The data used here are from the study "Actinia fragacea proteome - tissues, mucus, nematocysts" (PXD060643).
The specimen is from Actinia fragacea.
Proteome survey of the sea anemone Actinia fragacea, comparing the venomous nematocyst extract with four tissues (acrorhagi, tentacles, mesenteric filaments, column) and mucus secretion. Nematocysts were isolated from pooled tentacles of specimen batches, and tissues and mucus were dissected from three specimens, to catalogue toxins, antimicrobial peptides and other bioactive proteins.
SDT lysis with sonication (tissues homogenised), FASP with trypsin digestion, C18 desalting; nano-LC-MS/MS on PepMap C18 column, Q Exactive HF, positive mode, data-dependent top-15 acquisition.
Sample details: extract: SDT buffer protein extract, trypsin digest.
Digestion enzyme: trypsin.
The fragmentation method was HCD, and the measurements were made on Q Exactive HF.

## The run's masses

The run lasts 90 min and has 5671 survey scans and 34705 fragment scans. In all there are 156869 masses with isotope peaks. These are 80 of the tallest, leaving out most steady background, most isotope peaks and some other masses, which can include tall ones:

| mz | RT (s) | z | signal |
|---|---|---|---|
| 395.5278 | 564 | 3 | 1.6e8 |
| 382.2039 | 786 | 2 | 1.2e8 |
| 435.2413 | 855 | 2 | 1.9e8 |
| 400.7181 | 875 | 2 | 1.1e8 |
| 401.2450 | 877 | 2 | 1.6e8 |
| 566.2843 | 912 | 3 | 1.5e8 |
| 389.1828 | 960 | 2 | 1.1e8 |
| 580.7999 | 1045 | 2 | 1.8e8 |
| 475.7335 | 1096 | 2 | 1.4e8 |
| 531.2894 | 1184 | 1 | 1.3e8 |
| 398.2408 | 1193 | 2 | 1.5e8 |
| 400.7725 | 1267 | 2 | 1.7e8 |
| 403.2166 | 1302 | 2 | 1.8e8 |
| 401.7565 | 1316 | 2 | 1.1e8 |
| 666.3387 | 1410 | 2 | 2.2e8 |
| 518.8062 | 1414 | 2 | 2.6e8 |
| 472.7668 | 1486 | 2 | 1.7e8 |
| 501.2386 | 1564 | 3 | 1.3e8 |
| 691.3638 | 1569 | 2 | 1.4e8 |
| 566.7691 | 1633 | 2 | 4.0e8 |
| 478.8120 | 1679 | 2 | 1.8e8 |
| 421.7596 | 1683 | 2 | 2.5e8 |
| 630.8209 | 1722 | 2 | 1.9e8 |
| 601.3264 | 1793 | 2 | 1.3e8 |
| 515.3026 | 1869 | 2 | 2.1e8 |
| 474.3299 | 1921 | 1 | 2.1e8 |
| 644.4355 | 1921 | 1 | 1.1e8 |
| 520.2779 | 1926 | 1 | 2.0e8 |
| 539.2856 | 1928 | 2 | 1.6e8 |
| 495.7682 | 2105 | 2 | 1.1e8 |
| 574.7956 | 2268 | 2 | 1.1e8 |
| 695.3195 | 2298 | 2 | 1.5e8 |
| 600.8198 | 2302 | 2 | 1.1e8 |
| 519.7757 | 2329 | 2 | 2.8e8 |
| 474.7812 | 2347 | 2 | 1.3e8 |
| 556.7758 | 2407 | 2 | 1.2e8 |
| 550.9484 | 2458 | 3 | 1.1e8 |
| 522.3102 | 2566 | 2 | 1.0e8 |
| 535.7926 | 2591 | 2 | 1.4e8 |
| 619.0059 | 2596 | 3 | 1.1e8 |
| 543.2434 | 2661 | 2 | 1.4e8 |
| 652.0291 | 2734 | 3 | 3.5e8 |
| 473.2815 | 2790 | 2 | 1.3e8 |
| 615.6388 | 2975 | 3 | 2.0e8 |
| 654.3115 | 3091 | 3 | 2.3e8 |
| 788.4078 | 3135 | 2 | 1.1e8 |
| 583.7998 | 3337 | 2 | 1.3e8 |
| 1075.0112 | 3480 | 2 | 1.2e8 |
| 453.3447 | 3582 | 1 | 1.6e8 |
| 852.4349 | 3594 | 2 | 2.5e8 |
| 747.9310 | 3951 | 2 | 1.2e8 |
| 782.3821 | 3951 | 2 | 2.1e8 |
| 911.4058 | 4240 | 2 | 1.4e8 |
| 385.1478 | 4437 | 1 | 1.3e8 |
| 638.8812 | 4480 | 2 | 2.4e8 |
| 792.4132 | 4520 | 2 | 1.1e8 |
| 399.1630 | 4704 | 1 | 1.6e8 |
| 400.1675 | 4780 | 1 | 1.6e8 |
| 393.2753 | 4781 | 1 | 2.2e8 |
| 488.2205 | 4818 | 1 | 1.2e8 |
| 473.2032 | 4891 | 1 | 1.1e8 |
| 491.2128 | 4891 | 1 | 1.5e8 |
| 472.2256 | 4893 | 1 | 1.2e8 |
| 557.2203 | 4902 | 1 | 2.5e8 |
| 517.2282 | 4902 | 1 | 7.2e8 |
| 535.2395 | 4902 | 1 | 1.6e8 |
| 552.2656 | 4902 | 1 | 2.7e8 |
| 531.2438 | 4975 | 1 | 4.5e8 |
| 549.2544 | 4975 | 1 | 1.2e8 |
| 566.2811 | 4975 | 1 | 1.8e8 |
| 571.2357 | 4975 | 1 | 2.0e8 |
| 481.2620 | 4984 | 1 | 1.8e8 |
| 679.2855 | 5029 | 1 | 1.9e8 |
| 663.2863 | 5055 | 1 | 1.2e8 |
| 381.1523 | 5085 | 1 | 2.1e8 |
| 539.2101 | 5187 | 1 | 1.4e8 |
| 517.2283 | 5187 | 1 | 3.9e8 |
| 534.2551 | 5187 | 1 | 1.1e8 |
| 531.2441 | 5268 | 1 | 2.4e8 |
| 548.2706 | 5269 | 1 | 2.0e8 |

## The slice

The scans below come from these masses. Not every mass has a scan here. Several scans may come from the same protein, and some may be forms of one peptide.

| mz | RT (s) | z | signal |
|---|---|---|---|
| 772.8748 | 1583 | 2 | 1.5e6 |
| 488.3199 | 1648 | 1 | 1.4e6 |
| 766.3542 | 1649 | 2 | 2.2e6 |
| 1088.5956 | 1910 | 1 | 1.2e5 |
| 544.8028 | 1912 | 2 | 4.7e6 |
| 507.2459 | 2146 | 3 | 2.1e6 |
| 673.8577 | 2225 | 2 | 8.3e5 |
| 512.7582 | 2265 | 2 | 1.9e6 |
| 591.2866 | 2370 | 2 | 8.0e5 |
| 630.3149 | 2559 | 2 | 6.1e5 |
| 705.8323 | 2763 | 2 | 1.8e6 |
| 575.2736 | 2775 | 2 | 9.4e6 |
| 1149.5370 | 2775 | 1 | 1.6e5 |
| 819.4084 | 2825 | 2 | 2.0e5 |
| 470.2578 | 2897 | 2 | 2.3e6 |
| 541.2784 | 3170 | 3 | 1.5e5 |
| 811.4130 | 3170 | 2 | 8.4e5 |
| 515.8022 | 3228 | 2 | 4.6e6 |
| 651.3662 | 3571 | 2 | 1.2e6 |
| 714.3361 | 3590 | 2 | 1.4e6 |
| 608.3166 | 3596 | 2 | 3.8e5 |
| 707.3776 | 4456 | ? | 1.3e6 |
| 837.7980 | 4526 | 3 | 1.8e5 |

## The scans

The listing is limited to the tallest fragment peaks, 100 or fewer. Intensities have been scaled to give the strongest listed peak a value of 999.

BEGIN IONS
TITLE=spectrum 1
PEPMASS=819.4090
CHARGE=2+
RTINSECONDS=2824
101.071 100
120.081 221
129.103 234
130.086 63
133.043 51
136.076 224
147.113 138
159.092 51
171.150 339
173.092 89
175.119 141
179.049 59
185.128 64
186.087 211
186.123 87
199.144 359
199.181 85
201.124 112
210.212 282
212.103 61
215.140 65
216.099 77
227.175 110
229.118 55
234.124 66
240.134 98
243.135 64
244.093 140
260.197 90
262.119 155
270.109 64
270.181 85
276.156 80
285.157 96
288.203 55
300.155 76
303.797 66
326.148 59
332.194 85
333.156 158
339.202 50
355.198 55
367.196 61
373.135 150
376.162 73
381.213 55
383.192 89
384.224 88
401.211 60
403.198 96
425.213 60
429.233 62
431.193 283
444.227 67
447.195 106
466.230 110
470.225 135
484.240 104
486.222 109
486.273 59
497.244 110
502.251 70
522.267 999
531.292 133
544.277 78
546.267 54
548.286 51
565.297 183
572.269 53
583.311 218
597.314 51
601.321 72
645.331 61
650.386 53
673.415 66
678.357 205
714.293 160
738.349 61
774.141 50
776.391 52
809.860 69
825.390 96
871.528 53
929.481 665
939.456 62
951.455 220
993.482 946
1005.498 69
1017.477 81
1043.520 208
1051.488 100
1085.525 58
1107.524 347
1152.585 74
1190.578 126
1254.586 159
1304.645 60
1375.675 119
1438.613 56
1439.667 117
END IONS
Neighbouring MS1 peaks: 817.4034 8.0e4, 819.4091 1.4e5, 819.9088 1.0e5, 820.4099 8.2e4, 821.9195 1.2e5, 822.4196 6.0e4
Peaks accounted for: 120.081: F immonium, 136.076: Y immonium, 171.150: a2, 175.119: y1, 199.144: b2, 270.181: b3, 285.157: internal VAN, 333.156: internal ANF, 367.196: b4-NH3, 376.162: internal NFN, 384.224: b4, 425.213: y3, 447.195: internal ANFN, 497.244: y9++, 522.267: y4, 531.292: b5, 645.331: b6, 678.357: y6, 825.390: y7, 929.481: y9-CH4SO, 993.482: y9, 1017.477: b10, 1043.520: y10-CH4SO, 1107.524: y10, 1254.586: y11, 1304.645: y12-CH4SO, 1375.675: y13-CH4SO, 1439.667: y13
Candidates, best first:
- VVANFNPAM(+15.99)GVPSYR (0.99)

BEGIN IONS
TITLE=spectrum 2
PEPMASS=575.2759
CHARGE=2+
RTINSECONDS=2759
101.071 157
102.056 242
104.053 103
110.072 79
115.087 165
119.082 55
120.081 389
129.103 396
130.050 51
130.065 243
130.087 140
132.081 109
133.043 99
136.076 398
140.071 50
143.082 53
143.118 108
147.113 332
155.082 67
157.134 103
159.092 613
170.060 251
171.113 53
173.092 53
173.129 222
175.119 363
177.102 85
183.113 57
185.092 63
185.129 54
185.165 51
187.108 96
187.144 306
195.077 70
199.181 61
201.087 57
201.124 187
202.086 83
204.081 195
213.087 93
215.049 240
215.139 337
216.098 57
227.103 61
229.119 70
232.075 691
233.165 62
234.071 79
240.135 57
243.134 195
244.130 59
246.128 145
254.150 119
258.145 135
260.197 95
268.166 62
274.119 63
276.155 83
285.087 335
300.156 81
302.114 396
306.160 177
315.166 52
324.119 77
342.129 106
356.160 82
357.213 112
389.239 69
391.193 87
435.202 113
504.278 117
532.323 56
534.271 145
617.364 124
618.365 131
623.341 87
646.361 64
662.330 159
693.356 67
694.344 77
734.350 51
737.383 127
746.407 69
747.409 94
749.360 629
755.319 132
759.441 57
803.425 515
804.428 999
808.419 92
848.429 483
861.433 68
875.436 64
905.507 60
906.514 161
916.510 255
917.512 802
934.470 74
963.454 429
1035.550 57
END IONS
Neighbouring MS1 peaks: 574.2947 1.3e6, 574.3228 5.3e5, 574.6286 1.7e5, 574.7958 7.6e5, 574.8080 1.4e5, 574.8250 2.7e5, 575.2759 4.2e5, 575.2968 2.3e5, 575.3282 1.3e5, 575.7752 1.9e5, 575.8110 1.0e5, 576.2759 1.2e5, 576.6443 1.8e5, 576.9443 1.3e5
Peaks accounted for: 101.071: Q immonium, 102.056: E immonium, 120.081: F immonium, 129.103: y1-H2O, 130.087: y1-NH3, 147.113: y1, 185.092: a2, 195.077: b2-H2O, 213.087: b2, 258.145: y2-H2O, 276.155: y2, 324.119: b3-H2O, 342.129: b3, 389.239: y3, 623.341: y5, 737.383: y6, 808.419: y7
Candidates, best first:
- (-17.03)-QTEANSFLEK (0.90)

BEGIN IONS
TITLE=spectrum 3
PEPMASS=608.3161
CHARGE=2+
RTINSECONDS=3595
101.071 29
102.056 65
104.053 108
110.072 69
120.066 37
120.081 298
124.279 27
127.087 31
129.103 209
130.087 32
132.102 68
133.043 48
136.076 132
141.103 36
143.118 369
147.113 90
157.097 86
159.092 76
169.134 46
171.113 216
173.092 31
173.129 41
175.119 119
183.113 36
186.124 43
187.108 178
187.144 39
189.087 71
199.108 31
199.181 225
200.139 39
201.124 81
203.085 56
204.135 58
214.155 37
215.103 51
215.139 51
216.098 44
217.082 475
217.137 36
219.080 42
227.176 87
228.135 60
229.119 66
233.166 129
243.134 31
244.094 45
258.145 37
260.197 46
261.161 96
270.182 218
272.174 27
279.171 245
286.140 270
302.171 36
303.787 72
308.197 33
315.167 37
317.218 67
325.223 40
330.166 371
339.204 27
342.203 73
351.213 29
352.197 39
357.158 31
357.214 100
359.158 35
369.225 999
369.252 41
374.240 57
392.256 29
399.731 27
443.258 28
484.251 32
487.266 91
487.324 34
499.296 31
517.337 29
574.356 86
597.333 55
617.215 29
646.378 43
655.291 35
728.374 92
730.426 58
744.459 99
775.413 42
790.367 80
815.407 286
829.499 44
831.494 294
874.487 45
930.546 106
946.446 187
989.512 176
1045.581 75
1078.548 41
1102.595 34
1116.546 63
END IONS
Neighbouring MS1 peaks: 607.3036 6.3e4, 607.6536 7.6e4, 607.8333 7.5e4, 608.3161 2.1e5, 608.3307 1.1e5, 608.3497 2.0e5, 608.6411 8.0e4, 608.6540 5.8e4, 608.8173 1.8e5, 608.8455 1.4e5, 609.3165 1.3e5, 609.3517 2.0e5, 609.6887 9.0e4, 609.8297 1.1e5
Peaks accounted for: 104.053: M immonium, 129.103: a2, 157.097: b2, 175.119: y1, 270.182: b3, 272.174: y2, 351.213: y3-H2O, 352.197: y3-NH3, 369.225: y3, 484.251: y4, 597.333: y5, 728.374: y6, 815.407: y7, 946.446: y8, 1116.546: y10
Candidates, best first:
- VGLMSMIDPPR (0.99)

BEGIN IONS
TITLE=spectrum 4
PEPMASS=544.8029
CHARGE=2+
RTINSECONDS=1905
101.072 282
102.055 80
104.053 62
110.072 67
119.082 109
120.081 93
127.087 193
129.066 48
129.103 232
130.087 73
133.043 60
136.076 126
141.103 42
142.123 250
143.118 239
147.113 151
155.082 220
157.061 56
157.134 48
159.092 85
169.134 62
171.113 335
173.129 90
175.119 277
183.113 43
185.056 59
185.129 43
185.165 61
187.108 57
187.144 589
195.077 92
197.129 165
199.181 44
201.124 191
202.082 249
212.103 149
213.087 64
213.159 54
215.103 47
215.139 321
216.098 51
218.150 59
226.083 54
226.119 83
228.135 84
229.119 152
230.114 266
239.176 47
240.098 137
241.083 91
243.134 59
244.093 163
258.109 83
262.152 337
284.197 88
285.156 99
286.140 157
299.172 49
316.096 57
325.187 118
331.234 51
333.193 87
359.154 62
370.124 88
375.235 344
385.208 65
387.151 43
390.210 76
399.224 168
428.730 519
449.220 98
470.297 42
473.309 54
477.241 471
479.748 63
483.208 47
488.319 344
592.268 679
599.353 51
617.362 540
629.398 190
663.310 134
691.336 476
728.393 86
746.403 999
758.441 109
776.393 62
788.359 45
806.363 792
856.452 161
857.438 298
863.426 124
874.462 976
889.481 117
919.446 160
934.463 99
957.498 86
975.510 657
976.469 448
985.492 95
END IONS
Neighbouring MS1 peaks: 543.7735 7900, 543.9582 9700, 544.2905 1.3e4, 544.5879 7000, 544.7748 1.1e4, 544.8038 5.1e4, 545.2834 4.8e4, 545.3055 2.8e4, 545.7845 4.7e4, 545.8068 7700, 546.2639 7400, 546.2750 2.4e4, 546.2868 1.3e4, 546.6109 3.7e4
Peaks accounted for: 101.072: Q immonium, 102.055: E immonium, 175.119: y1, 187.144: a2, 197.129: b2-H2O, 215.139: b2, 262.152: y2, 325.187: b3-H2O, 359.154: internal TQE, 375.235: y3, 387.151: internal QEE, 428.730: y7-H2O++, 479.748: y8-NH3++, 488.319: y4, 599.353: y5-H2O, 617.362: y5, 728.393: y6-H2O, 746.403: y6, 856.452: y7-H2O, 857.438: y7-NH3, 874.462: y7, 957.498: y8-H2O, 975.510: y8
Candidates, best first:
- ITQEELLSR (0.99)

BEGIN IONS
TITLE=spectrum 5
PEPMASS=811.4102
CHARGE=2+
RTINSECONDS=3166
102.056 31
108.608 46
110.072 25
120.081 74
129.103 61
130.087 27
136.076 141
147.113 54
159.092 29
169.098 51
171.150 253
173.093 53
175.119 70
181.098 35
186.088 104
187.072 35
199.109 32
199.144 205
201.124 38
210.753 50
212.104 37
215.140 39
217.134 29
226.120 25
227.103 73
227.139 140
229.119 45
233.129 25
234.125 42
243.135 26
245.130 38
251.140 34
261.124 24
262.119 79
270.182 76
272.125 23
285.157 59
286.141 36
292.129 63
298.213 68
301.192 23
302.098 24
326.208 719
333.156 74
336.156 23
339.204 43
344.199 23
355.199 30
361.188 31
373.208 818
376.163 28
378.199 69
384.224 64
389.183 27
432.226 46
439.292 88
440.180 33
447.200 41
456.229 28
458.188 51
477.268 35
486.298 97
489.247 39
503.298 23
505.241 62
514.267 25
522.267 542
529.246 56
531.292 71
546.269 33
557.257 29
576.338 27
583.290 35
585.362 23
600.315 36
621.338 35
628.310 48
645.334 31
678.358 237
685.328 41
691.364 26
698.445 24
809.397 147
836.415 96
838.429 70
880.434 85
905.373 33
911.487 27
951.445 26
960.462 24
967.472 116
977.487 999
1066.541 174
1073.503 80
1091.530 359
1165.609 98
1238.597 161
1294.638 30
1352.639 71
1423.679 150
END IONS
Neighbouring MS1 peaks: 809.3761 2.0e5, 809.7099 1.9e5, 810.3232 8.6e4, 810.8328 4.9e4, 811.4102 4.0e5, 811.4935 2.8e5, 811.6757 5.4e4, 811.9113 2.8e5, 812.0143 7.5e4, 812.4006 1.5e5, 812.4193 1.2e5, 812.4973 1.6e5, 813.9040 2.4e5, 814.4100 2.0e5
Relative to scan 1, the neutral mass is about 16.00 Da lighter. The peaks in common include scan 1's b2, b3, b4, b5, b6, y1, y4 and y6. Moved by the same mass, divided by the ion's charge: that scan's y7 to 809.397, y9 to 977.487, y9++ to 489.247, y10 to 1091.530, y11 to 1238.597.
Peaks accounted for: 120.081: F immonium, 136.076: Y immonium, 169.098: internal PA, 171.150: a2, 175.119: y1, 186.088: internal AN, 199.144: b2, 212.104: internal NP, 234.125: internal NF-CO, 262.119: internal NF, 270.182: b3, 285.157: internal VAN, 333.156: internal ANF, 376.163: internal NFN, 384.224: b4, 432.226: internal VANF, 447.200: internal ANFN, 456.229: internal PAMGV, 489.247: y9++, 503.298: a5, 505.241: y4-NH3, 514.267: b5-NH3, 522.267: y4, 531.292: b5, 546.269: y10++, 621.338: y5, 628.310: b6-NH3, 645.334: b6, 678.358: y6, 809.397: y7, 880.434: y8, 960.462: y9-NH3, 977.487: y9, 1091.530: y10, 1238.597: y11, 1352.639: y12, 1423.679: y13
Candidates, best first:
- VVANFNPAMGVPSYR (0.99)

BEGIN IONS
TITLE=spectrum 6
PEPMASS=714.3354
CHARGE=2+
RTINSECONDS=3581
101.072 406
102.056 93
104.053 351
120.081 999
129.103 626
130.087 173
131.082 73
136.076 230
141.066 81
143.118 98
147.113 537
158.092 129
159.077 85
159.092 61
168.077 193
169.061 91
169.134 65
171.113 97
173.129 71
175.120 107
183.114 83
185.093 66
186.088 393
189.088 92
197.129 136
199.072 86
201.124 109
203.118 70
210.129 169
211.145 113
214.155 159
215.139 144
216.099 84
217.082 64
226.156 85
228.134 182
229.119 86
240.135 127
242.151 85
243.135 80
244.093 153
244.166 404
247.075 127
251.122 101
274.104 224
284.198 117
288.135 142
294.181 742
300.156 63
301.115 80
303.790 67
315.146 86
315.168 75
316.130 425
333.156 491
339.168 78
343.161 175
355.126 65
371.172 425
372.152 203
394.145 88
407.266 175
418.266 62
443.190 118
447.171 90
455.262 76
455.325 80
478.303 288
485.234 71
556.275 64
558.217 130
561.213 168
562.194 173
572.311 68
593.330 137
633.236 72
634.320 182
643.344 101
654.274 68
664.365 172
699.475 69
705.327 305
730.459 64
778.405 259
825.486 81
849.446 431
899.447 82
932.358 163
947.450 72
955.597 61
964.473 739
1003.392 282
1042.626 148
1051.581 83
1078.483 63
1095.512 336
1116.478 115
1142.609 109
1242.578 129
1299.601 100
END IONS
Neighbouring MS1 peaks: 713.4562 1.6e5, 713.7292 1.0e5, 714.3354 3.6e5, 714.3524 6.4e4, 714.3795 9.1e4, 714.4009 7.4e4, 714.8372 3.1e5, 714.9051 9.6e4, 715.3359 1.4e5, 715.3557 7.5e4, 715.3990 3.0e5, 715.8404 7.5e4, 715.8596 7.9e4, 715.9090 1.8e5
Peaks accounted for: 101.072: a1, 104.053: M immonium, 120.081: F immonium, 129.103: y1-H2O, 130.087: y1-NH3, 147.113: y1, 158.092: a2, 168.077: b2-H2O, 169.061: b2-NH3, 186.088: b2, 247.075: internal MD, 294.181: y2, 300.156: internal DAI, 301.115: internal DAN, 315.146: b3-H2O, 316.130: b3-NH3, 333.156: b3, 372.152: internal DANA, 394.145: internal FMD, 407.266: y3, 447.171: b4-NH3, 478.303: y4, 561.213: b5-H2O, 562.194: b5-NH3, 593.330: y5, 633.236: b6-NH3, 664.365: y6, 705.327: precursor-H2O++, 778.405: y7, 849.446: y8, 932.358: b9-H2O, 947.450: y9-NH3, 964.473: y9, 1003.392: b10-H2O, 1078.483: y10-NH3, 1095.512: y10, 1116.478: b11-H2O, 1242.578: y11, 1299.601: y12
Candidates, best first:
- QGFMDANADAIFK (0.99)

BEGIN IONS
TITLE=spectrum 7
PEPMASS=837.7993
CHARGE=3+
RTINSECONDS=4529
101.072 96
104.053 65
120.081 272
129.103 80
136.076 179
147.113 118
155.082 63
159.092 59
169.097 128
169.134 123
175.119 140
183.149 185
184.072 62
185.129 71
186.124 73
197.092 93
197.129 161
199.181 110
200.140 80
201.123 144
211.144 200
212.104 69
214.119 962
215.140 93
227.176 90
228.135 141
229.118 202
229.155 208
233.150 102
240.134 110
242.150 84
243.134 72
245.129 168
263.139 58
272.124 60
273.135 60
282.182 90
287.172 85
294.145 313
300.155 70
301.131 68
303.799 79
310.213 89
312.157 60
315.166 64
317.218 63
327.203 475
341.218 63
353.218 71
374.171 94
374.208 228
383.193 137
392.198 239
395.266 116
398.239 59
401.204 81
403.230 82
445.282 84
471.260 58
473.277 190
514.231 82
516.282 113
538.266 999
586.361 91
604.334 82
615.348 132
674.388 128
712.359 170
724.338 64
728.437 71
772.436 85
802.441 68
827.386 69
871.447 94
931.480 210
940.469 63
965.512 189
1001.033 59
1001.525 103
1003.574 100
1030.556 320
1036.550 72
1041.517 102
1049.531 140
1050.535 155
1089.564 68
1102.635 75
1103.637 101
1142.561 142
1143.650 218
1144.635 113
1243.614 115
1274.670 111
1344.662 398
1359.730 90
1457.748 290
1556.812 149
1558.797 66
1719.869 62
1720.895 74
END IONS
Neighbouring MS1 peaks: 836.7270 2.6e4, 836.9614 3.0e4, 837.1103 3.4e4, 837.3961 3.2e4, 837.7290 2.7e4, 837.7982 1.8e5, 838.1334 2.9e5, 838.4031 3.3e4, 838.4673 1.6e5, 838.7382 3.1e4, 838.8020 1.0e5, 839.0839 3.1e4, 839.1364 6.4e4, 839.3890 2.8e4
Peaks accounted for: 129.103: y1-H2O, 136.076: Y immonium, 147.113: y1, 186.124: a2, 197.092: b2-NH3, 214.119: b2, 240.134: internal AAP, 282.182: internal APL, 300.155: internal EGL, 317.218: y3, 327.203: b3, 341.218: internal NLI, 353.218: internal IAAP, 374.208: internal PLY, 473.277: internal PLYV, 586.361: internal PLYVI, 712.359: y6, 827.386: y7, 940.469: y8, 965.512: y17++, 1001.033: y18++, 1036.550: y19++, 1041.517: y9, 1089.564: b20-NH3++, 1142.561: y10, 1243.614: y11, 1344.662: y12, 1457.748: y13, 1556.812: y14, 1719.869: y15
Candidates, best first:
- VNLIAAPLYVITTTTLDHEEGLK (0.99)

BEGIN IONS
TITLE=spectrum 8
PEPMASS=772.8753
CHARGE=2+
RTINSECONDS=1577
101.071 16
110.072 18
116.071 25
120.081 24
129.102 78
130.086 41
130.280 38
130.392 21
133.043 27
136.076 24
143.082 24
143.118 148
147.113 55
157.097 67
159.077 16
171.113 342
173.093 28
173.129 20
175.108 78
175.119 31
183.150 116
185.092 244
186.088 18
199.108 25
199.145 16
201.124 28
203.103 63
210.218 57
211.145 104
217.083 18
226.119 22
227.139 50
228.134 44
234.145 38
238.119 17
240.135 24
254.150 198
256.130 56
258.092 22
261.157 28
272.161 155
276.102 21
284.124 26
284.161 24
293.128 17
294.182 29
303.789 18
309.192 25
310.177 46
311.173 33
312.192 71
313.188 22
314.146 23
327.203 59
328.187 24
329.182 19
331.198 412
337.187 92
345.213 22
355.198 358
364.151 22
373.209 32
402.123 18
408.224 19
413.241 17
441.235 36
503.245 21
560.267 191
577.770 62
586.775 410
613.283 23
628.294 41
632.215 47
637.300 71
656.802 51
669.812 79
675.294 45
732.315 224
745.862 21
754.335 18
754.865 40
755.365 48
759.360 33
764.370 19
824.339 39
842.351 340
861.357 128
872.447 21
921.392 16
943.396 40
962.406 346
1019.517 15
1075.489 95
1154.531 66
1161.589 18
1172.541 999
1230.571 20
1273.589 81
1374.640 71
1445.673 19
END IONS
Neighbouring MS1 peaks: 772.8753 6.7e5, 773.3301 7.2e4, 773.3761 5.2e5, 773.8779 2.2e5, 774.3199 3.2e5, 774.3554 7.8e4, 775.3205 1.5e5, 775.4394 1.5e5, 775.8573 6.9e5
Peaks accounted for: 129.102: y1-H2O, 130.086: y1-NH3, 143.118: a2, 147.113: y1, 157.097: internal PS-CO, 171.113: b2, 173.093: internal AT, 175.108: internal TT-CO, 183.150: internal PL-CO, 185.092: internal PS, 199.108: internal TP, 203.103: internal TT, 211.145: internal PL, 234.145: y2, 254.150: b3-H2O, 272.161: b3, 294.182: internal TPL-H2O, 312.192: internal TPL, 313.188: y3-H2O, 331.198: y3, 345.213: a4, 355.198: b4-H2O, 373.209: b4, 413.241: internal TTPL, 441.235: internal PLTE, 503.245: y5, 560.267: y6, 577.770: y12-H2O++, 586.775: y12++, 613.283: internal PLTEGD, 628.294: y13-H2O++, 637.300: y13++, 675.294: y7, 732.315: y8, 861.357: y9, 962.406: y10, 1075.489: y11, 1154.531: y12-H2O, 1172.541: y12, 1273.589: y13, 1374.640: y14, 1445.673: y15
Candidates, best first:
- VATTPLTEGDGGDPSK (0.99)

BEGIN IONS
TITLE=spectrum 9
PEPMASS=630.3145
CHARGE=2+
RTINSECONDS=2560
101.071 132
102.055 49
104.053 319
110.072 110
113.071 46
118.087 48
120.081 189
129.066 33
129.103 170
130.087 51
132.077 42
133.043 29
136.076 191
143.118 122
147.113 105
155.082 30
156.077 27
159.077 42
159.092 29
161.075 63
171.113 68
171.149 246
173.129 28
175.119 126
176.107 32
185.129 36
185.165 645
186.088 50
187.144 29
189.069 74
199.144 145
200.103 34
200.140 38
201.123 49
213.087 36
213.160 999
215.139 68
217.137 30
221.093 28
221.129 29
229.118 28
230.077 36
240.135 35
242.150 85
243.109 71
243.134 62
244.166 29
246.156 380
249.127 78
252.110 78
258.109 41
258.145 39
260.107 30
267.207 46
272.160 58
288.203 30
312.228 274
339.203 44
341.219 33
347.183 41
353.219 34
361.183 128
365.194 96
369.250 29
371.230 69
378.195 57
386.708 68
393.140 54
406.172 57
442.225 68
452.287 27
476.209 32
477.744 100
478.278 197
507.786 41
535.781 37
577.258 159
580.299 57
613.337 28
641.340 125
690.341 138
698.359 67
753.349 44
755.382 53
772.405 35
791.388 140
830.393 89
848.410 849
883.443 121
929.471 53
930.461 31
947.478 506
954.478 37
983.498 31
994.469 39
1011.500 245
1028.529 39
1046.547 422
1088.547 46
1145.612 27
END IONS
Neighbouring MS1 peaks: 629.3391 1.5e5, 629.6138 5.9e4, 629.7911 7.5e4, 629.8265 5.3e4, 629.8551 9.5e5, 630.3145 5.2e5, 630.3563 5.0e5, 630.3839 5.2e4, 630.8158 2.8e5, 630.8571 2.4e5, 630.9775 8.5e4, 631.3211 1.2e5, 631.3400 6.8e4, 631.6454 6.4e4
Peaks accounted for: 101.071: Q immonium, 104.053: M immonium, 110.072: H immonium, 118.087: y1, 136.076: Y immonium, 249.127: y2, 252.110: b2, 347.183: b3-H2O, 365.194: b3, 378.195: b7++, 442.225: b8++, 477.744: b9++, 478.278: b4, 641.340: b5, 698.359: b6, 755.382: b7, 883.443: b8, 954.478: b9, 994.469: b10-NH3, 1011.500: b10
Candidates, best first:
- HNLIYGGQAGMV (0.99)

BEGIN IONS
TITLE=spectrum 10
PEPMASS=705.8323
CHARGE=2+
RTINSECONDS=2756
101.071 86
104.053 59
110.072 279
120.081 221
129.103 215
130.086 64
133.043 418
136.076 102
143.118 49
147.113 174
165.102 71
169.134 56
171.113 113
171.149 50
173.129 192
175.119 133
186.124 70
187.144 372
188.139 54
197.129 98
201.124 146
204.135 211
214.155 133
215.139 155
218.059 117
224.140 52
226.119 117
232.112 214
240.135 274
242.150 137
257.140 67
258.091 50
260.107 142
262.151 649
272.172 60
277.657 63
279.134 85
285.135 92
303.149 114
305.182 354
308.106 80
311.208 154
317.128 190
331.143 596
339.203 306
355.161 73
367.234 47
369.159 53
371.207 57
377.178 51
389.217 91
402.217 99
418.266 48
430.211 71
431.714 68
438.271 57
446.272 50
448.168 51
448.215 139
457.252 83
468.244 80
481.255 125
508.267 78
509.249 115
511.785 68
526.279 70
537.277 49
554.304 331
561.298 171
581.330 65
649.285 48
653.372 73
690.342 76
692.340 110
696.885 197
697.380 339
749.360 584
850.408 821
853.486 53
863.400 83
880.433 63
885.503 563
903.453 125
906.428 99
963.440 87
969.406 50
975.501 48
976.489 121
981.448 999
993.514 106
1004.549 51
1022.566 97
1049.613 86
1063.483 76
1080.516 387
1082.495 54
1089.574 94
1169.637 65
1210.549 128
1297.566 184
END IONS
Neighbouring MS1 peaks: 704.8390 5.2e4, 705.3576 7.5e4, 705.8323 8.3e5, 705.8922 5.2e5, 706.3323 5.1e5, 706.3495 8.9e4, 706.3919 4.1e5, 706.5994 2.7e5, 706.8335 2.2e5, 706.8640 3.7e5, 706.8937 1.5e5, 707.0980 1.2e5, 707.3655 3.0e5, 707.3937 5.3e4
Peaks accounted for: 104.053: M immonium, 133.043: C(cam) immonium, 143.118: a2, 171.113: b2, 175.119: y1, 262.151: y2, 303.149: a3, 317.128: internal GC(+57.02)V, 331.143: b3, 377.178: y3, 402.217: a4, 430.211: b4, 448.168: internal GC(+57.02)VM, 448.215: y4, 561.298: y5, 649.285: y12++, 692.340: y6, 749.360: y7, 850.408: y8, 963.440: b9, 981.448: y9, 1063.483: y10-NH3, 1080.516: y10, 1297.566: y12
Candidates, best first:
- IGC(+57.02)VMTGMIADSR (0.99)

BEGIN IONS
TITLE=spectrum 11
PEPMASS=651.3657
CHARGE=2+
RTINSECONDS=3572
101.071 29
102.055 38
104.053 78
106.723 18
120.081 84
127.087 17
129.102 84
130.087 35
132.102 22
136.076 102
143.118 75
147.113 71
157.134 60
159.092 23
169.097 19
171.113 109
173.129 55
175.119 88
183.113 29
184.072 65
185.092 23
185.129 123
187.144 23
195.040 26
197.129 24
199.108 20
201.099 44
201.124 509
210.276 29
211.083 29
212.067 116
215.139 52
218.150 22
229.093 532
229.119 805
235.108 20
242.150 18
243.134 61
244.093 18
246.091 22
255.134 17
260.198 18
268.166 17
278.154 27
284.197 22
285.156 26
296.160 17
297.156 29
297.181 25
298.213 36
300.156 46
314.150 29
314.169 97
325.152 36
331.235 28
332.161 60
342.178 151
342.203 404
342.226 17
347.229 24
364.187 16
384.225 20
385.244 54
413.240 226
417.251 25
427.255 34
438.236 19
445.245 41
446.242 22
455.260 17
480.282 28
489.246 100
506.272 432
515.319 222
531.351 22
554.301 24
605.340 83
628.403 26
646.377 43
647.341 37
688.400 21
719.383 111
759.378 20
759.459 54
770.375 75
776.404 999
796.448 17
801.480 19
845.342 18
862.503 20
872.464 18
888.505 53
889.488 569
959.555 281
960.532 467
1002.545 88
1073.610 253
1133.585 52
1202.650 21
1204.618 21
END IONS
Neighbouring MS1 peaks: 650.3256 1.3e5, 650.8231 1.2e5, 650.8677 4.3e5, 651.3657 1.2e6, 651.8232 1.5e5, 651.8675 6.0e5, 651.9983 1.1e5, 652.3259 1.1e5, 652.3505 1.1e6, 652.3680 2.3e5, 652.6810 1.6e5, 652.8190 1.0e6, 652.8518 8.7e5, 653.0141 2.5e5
Peaks accounted for: 102.055: E immonium, 120.081: F immonium, 143.118: internal IG-CO, 157.134: internal LA-CO, 171.113: internal IG, 175.119: y1, 185.092: internal PS, 185.129: internal LA, 197.129: internal VP, 201.124: a2, 215.139: internal EL-CO, 229.119: b2, 235.108: internal SF, 242.150: internal AIG, 243.134: internal EL, 285.156: internal IGN, 296.160: internal ELA-H2O, 298.213: internal LAI, 314.150: internal PSF-H2O, 314.169: internal ELA, 332.161: internal PSF, 342.203: b3, 384.225: internal IGNV, 385.244: a4, 413.240: b4, 427.255: internal ELAI, 445.245: y8++, 489.246: y4-NH3, 506.272: y4, 605.340: y5, 719.383: y6, 759.378: y7-NH3, 776.404: y7, 872.464: y8-NH3, 889.488: y8, 960.532: y9, 1073.610: y10, 1202.650: y11
Candidates, best first:
- VELAIGNVPSFR (0.99)

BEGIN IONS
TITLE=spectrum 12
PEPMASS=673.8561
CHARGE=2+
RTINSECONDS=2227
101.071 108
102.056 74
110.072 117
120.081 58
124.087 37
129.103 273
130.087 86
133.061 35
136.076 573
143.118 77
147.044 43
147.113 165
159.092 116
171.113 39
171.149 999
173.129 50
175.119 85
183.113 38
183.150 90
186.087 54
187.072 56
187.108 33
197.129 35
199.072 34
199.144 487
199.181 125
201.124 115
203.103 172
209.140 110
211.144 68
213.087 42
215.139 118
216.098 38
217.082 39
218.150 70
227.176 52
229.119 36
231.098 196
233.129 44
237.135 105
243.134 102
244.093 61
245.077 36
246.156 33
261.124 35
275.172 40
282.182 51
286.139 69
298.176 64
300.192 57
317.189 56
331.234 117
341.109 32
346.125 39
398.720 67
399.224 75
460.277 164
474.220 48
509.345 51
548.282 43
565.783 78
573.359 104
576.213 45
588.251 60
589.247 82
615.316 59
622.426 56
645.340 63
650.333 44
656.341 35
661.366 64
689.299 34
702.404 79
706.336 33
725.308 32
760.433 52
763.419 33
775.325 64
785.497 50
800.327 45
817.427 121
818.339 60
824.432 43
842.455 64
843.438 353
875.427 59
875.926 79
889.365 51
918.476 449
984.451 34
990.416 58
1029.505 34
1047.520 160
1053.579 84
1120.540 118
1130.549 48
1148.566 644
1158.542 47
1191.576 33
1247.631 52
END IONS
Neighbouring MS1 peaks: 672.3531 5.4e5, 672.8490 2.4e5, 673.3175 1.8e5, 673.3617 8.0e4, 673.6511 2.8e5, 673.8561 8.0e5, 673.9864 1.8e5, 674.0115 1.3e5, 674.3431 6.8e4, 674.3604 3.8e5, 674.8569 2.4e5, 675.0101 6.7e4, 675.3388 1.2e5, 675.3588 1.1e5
Peaks accounted for: 102.056: E immonium, 129.103: y1-H2O, 130.087: y1-NH3, 147.113: y1, 171.149: a2, 199.072: internal TD-H2O, 199.144: b2, 201.124: y2-NH3, 203.103: internal TE-CO, 213.087: internal TE-H2O, 215.139: internal EI-CO, 217.082: internal TD, 218.150: y2, 231.098: internal TE, 243.134: internal EI, 245.077: internal DE, 282.182: b3-H2O, 300.192: b3, 331.234: y3, 346.125: internal ETD, 460.277: y4, 565.783: y10-H2O++, 573.359: y5, 615.316: y11-H2O++, 702.404: y6, 817.427: y7, 918.476: y8, 1029.505: y9-H2O, 1047.520: y9, 1130.549: y10-H2O, 1148.566: y10, 1247.631: y11
Candidates, best first:
- VVTETDEIELAK (0.99)

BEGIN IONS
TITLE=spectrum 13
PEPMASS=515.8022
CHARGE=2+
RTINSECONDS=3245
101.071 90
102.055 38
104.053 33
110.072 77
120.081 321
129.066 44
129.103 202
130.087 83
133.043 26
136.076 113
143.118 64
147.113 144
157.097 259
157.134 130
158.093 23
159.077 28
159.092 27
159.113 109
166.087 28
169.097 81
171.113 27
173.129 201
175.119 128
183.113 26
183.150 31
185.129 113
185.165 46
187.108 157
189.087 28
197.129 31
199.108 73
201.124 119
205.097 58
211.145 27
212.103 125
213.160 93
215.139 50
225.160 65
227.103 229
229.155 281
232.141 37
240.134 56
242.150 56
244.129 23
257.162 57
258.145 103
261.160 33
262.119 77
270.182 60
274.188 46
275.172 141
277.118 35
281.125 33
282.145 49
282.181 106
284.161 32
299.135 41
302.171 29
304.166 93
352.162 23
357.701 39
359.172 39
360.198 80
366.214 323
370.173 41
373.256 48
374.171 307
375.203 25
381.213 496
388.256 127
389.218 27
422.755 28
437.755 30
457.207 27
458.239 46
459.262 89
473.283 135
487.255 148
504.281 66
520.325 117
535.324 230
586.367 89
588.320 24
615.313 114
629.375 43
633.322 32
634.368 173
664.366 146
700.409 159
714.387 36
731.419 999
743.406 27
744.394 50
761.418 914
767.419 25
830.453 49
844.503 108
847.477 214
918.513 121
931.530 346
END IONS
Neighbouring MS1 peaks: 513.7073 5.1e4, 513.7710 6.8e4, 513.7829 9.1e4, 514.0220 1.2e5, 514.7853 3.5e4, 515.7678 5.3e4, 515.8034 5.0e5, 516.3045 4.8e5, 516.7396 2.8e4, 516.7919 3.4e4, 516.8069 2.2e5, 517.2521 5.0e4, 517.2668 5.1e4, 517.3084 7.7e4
Peaks accounted for: 101.071: Q immonium, 102.055: E immonium, 120.081: F immonium, 129.103: a2, 130.087: y1-NH3, 147.113: y1, 157.097: b2, 257.162: y2-H2O, 258.145: y2-NH3, 270.182: b3, 275.172: y2, 374.171: internal PEF, 381.213: y6++, 388.256: y3, 389.218: internal FLQ, 437.755: y7++, 487.255: internal LPEF, 535.324: y4, 615.313: internal PEFLQ, 664.366: y5, 743.406: y6-H2O, 744.394: y6-NH3, 761.418: y6, 931.530: y8
Candidates, best first:
- VGLPEFLQK (0.99)

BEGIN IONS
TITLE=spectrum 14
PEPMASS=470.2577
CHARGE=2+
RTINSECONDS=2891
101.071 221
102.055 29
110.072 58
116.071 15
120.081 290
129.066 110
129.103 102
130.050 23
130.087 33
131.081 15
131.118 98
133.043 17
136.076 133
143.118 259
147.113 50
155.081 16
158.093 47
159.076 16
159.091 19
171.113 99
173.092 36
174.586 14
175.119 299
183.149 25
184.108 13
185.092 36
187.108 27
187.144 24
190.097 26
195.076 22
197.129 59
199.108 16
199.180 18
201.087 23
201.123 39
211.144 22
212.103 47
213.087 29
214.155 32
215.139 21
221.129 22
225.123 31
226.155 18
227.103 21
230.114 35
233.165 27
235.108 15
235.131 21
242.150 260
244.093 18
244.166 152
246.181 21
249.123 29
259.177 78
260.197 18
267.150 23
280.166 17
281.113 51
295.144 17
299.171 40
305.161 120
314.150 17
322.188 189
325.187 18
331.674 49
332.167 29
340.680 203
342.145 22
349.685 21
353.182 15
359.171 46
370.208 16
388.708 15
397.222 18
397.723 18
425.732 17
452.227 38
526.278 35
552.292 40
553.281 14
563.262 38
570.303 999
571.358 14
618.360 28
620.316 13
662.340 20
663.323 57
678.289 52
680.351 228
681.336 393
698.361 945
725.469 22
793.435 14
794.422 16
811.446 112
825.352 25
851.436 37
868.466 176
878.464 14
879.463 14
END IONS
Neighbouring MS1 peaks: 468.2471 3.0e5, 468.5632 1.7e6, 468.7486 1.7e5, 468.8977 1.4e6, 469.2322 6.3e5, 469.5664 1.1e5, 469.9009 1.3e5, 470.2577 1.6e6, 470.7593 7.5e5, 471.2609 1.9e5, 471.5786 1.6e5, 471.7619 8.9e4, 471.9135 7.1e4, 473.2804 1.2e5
Peaks accounted for: 101.071: a2, 120.081: F immonium, 129.066: b2, 143.118: internal GL-CO, 158.093: y1-NH3, 171.113: internal GL, 175.119: y1, 212.103: internal QT-H2O, 214.155: a3, 221.129: internal TF-CO, 230.114: internal QT, 242.150: b3, 249.123: internal TF, 267.150: internal FF-CO, 295.144: internal FF, 299.171: internal GLQ, 305.161: y2-NH3, 322.188: y2, 340.680: y5-H2O++, 349.685: y5++, 353.182: b4-NH3, 370.208: b4, 397.222: y6-H2O++, 397.723: y6-H2O++ iso1, 425.732: y7-H2O++, 452.227: y3-NH3, 552.292: y4-H2O, 553.281: y4-NH3, 570.303: y4, 680.351: y5-H2O, 681.336: y5-NH3, 698.361: y5, 793.435: y6-H2O, 794.422: y6-NH3, 811.446: y6, 851.436: y7-NH3, 868.466: y7
Candidates, best first:
- AGLQTFFR (0.99)

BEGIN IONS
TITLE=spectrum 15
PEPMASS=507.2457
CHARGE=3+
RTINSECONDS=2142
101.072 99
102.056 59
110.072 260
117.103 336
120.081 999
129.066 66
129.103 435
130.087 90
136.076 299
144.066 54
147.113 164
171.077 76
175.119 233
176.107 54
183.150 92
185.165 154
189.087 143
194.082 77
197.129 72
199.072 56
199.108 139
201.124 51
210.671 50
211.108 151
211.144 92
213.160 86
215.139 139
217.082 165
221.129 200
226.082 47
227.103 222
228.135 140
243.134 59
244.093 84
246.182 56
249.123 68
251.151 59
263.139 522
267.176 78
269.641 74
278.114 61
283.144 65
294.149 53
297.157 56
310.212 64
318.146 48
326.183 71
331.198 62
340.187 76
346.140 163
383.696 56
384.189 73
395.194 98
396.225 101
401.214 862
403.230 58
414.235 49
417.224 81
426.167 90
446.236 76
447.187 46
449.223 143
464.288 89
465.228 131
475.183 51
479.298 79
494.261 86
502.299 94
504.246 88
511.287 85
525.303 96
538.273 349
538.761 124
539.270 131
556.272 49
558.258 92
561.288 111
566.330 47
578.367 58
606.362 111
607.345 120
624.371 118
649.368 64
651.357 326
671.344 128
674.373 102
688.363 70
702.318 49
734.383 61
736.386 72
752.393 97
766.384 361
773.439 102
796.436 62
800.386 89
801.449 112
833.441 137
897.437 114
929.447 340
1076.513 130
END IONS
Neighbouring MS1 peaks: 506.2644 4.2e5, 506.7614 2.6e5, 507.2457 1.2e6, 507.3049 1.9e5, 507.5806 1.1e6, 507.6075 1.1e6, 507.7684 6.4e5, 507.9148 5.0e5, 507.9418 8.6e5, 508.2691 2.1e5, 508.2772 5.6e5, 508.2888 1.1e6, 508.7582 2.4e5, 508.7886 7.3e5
Peaks accounted for: 101.072: Q immonium, 102.056: E immonium, 110.072: H immonium, 120.081: F immonium, 136.076: Y immonium, 175.119: y1, 211.108: b2-NH3, 228.135: b2, 269.641: y4++, 326.183: y5++, 383.696: y6++, 384.189: y3-NH3, 401.214: y3, 426.167: internal FYD, 465.228: y7++, 538.273: y4, 538.761: y8++, 651.357: y5, 702.318: y11-NH3++, 766.384: y6, 929.447: y7, 1076.513: y8
Candidates, best first:
- VQDTFYDLHPER (0.99)

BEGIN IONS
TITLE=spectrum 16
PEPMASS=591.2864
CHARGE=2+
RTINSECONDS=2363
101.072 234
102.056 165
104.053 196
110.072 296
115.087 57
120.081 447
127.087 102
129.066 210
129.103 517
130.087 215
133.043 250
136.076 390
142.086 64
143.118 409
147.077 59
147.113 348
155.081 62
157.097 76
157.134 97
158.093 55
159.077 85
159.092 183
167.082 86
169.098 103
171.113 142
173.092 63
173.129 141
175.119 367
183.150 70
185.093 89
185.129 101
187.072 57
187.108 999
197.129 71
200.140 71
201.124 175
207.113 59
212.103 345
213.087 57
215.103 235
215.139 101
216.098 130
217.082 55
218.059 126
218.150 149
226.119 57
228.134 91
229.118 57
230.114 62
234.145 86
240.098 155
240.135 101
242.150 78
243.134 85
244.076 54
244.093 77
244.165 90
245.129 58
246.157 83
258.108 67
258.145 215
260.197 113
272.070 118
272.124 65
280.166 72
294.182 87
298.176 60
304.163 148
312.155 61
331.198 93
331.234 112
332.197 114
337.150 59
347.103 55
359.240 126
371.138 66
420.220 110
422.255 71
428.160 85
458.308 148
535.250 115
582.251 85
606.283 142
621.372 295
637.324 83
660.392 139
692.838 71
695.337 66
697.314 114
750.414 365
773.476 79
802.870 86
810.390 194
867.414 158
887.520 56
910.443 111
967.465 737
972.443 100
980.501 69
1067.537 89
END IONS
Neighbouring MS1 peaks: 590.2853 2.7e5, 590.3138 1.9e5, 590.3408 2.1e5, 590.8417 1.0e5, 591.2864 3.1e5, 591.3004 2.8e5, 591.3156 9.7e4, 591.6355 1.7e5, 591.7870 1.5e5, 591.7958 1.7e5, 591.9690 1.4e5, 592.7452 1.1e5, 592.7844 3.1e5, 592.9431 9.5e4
Peaks accounted for: 102.056: E immonium, 133.043: C(cam) immonium, 136.076: Y immonium, 158.093: y1-NH3, 175.119: y1, 187.108: a2, 215.103: b2, 246.157: y2, 272.124: b3, 347.103: internal GC(+57.02)E, 359.240: y3, 458.308: y4, 621.372: y5, 750.414: y6, 910.443: y7, 967.465: y8
Candidates, best first:
- DVGC(+57.02)EYVLAR (0.99)

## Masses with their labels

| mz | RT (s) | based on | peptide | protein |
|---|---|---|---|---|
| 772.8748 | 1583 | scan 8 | VATTPLTEGDGGDPSK | Sodium/potassium-transporting ATPase subunit alpha (A0A6P8IAD9) |
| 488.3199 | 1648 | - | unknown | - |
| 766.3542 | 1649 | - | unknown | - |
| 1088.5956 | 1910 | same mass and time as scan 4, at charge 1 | ITQEELLSR | Sodium/potassium-transporting ATPase subunit alpha (A0A6P8IAD9) |
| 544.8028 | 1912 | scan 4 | ITQEELLSR | Sodium/potassium-transporting ATPase subunit alpha (A0A6P8IAD9) |
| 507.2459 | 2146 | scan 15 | VQDTFYDLHPER | Uncharacterized protein LOC116305672 (A0A6P8IWP5) |
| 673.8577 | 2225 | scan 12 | VVTETDEIELAK | Eukaryotic translation initiation factor 2 subunit 1 (A0A6P8HGD1) |
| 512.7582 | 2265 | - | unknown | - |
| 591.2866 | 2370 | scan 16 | DVGC(+57.02)EYVLAR | Uncharacterized protein LOC116305672 (A0A6P8IWP5) |
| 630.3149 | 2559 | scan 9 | HNLIYGGQAGMV | Uncharacterized protein LOC116305672 (A0A6P8IWP5) |
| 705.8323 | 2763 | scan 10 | IGC(+57.02)VMTGMIADSR | Proteasome subunit alpha type (A0A6P8HSN0) |
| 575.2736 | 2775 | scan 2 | (-17.03)-QTEANSFLEK | Proteasome subunit alpha type (A0A6P8HSN0) |
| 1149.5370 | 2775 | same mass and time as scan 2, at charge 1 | (-17.03)-QTEANSFLEK | Proteasome subunit alpha type (A0A6P8HSN0) |
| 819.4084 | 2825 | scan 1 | VVANFNPAM(+15.99)GVPSYR | Uncharacterized protein LOC116305672 (A0A6P8IWP5) |
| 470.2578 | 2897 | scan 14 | AGLQTFFR | Uncharacterized protein LOC116305672 (A0A6P8IWP5) |
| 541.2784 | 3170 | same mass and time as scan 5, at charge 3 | VVANFNPAMGVPSYR | Uncharacterized protein LOC116305672 (A0A6P8IWP5) |
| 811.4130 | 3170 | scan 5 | VVANFNPAMGVPSYR | Uncharacterized protein LOC116305672 (A0A6P8IWP5) |
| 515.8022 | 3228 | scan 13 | VGLPEFLQK | Uncharacterized protein LOC116305672 (A0A6P8IWP5) |
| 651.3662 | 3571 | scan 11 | VELAIGNVPSFR | Sodium/potassium-transporting ATPase subunit alpha (A0A6P8IAD9) |
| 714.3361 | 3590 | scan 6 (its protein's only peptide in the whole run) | QGFMDANADAIFK | Acetylcholinesterase-like (A0A6P8J1W5) (rests on one peptide) |
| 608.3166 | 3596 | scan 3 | VGLMSMIDPPR | Sodium/potassium-transporting ATPase subunit alpha (A0A6P8IAD9) |
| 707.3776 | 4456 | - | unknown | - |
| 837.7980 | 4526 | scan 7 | VNLIAAPLYVITTTTLDHEEGLK | Eukaryotic translation initiation factor 2 subunit 1 (A0A6P8HGD1) |

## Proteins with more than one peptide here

- Scans 1, 5, 9, 13, 14, 15 and 16: 6 peptides of Uncharacterized protein LOC116305672 (LOC116305672, A0A6P8IWP5, Actinia tenebrosa). These scans cover residues 57-77, 212-223, 231-238, 496-510 and 727-736 of its 765 residues.
- Scans 2 and 10: 2 peptides of Proteasome subunit alpha type (LOC116294897, A0A6P8HSN0, Actinia tenebrosa). These scans cover residues 76-88 and 172-181 of its 246 residues.
- Scans 3, 4, 8 and 11: 4 peptides of Sodium/potassium-transporting ATPase subunit alpha (LOC116297980, A0A6P8IAD9, Actinia tenebrosa). These scans cover residues 33-48, 87-95, 501-512 and 641-651 of its 1078 residues.
- Scans 7 and 12: 2 peptides of Eukaryotic translation initiation factor 2 subunit 1 (LOC116288915, A0A6P8HGD1, Actinia tenebrosa). These scans cover residues 225-247 and 275-286 of its 314 residues.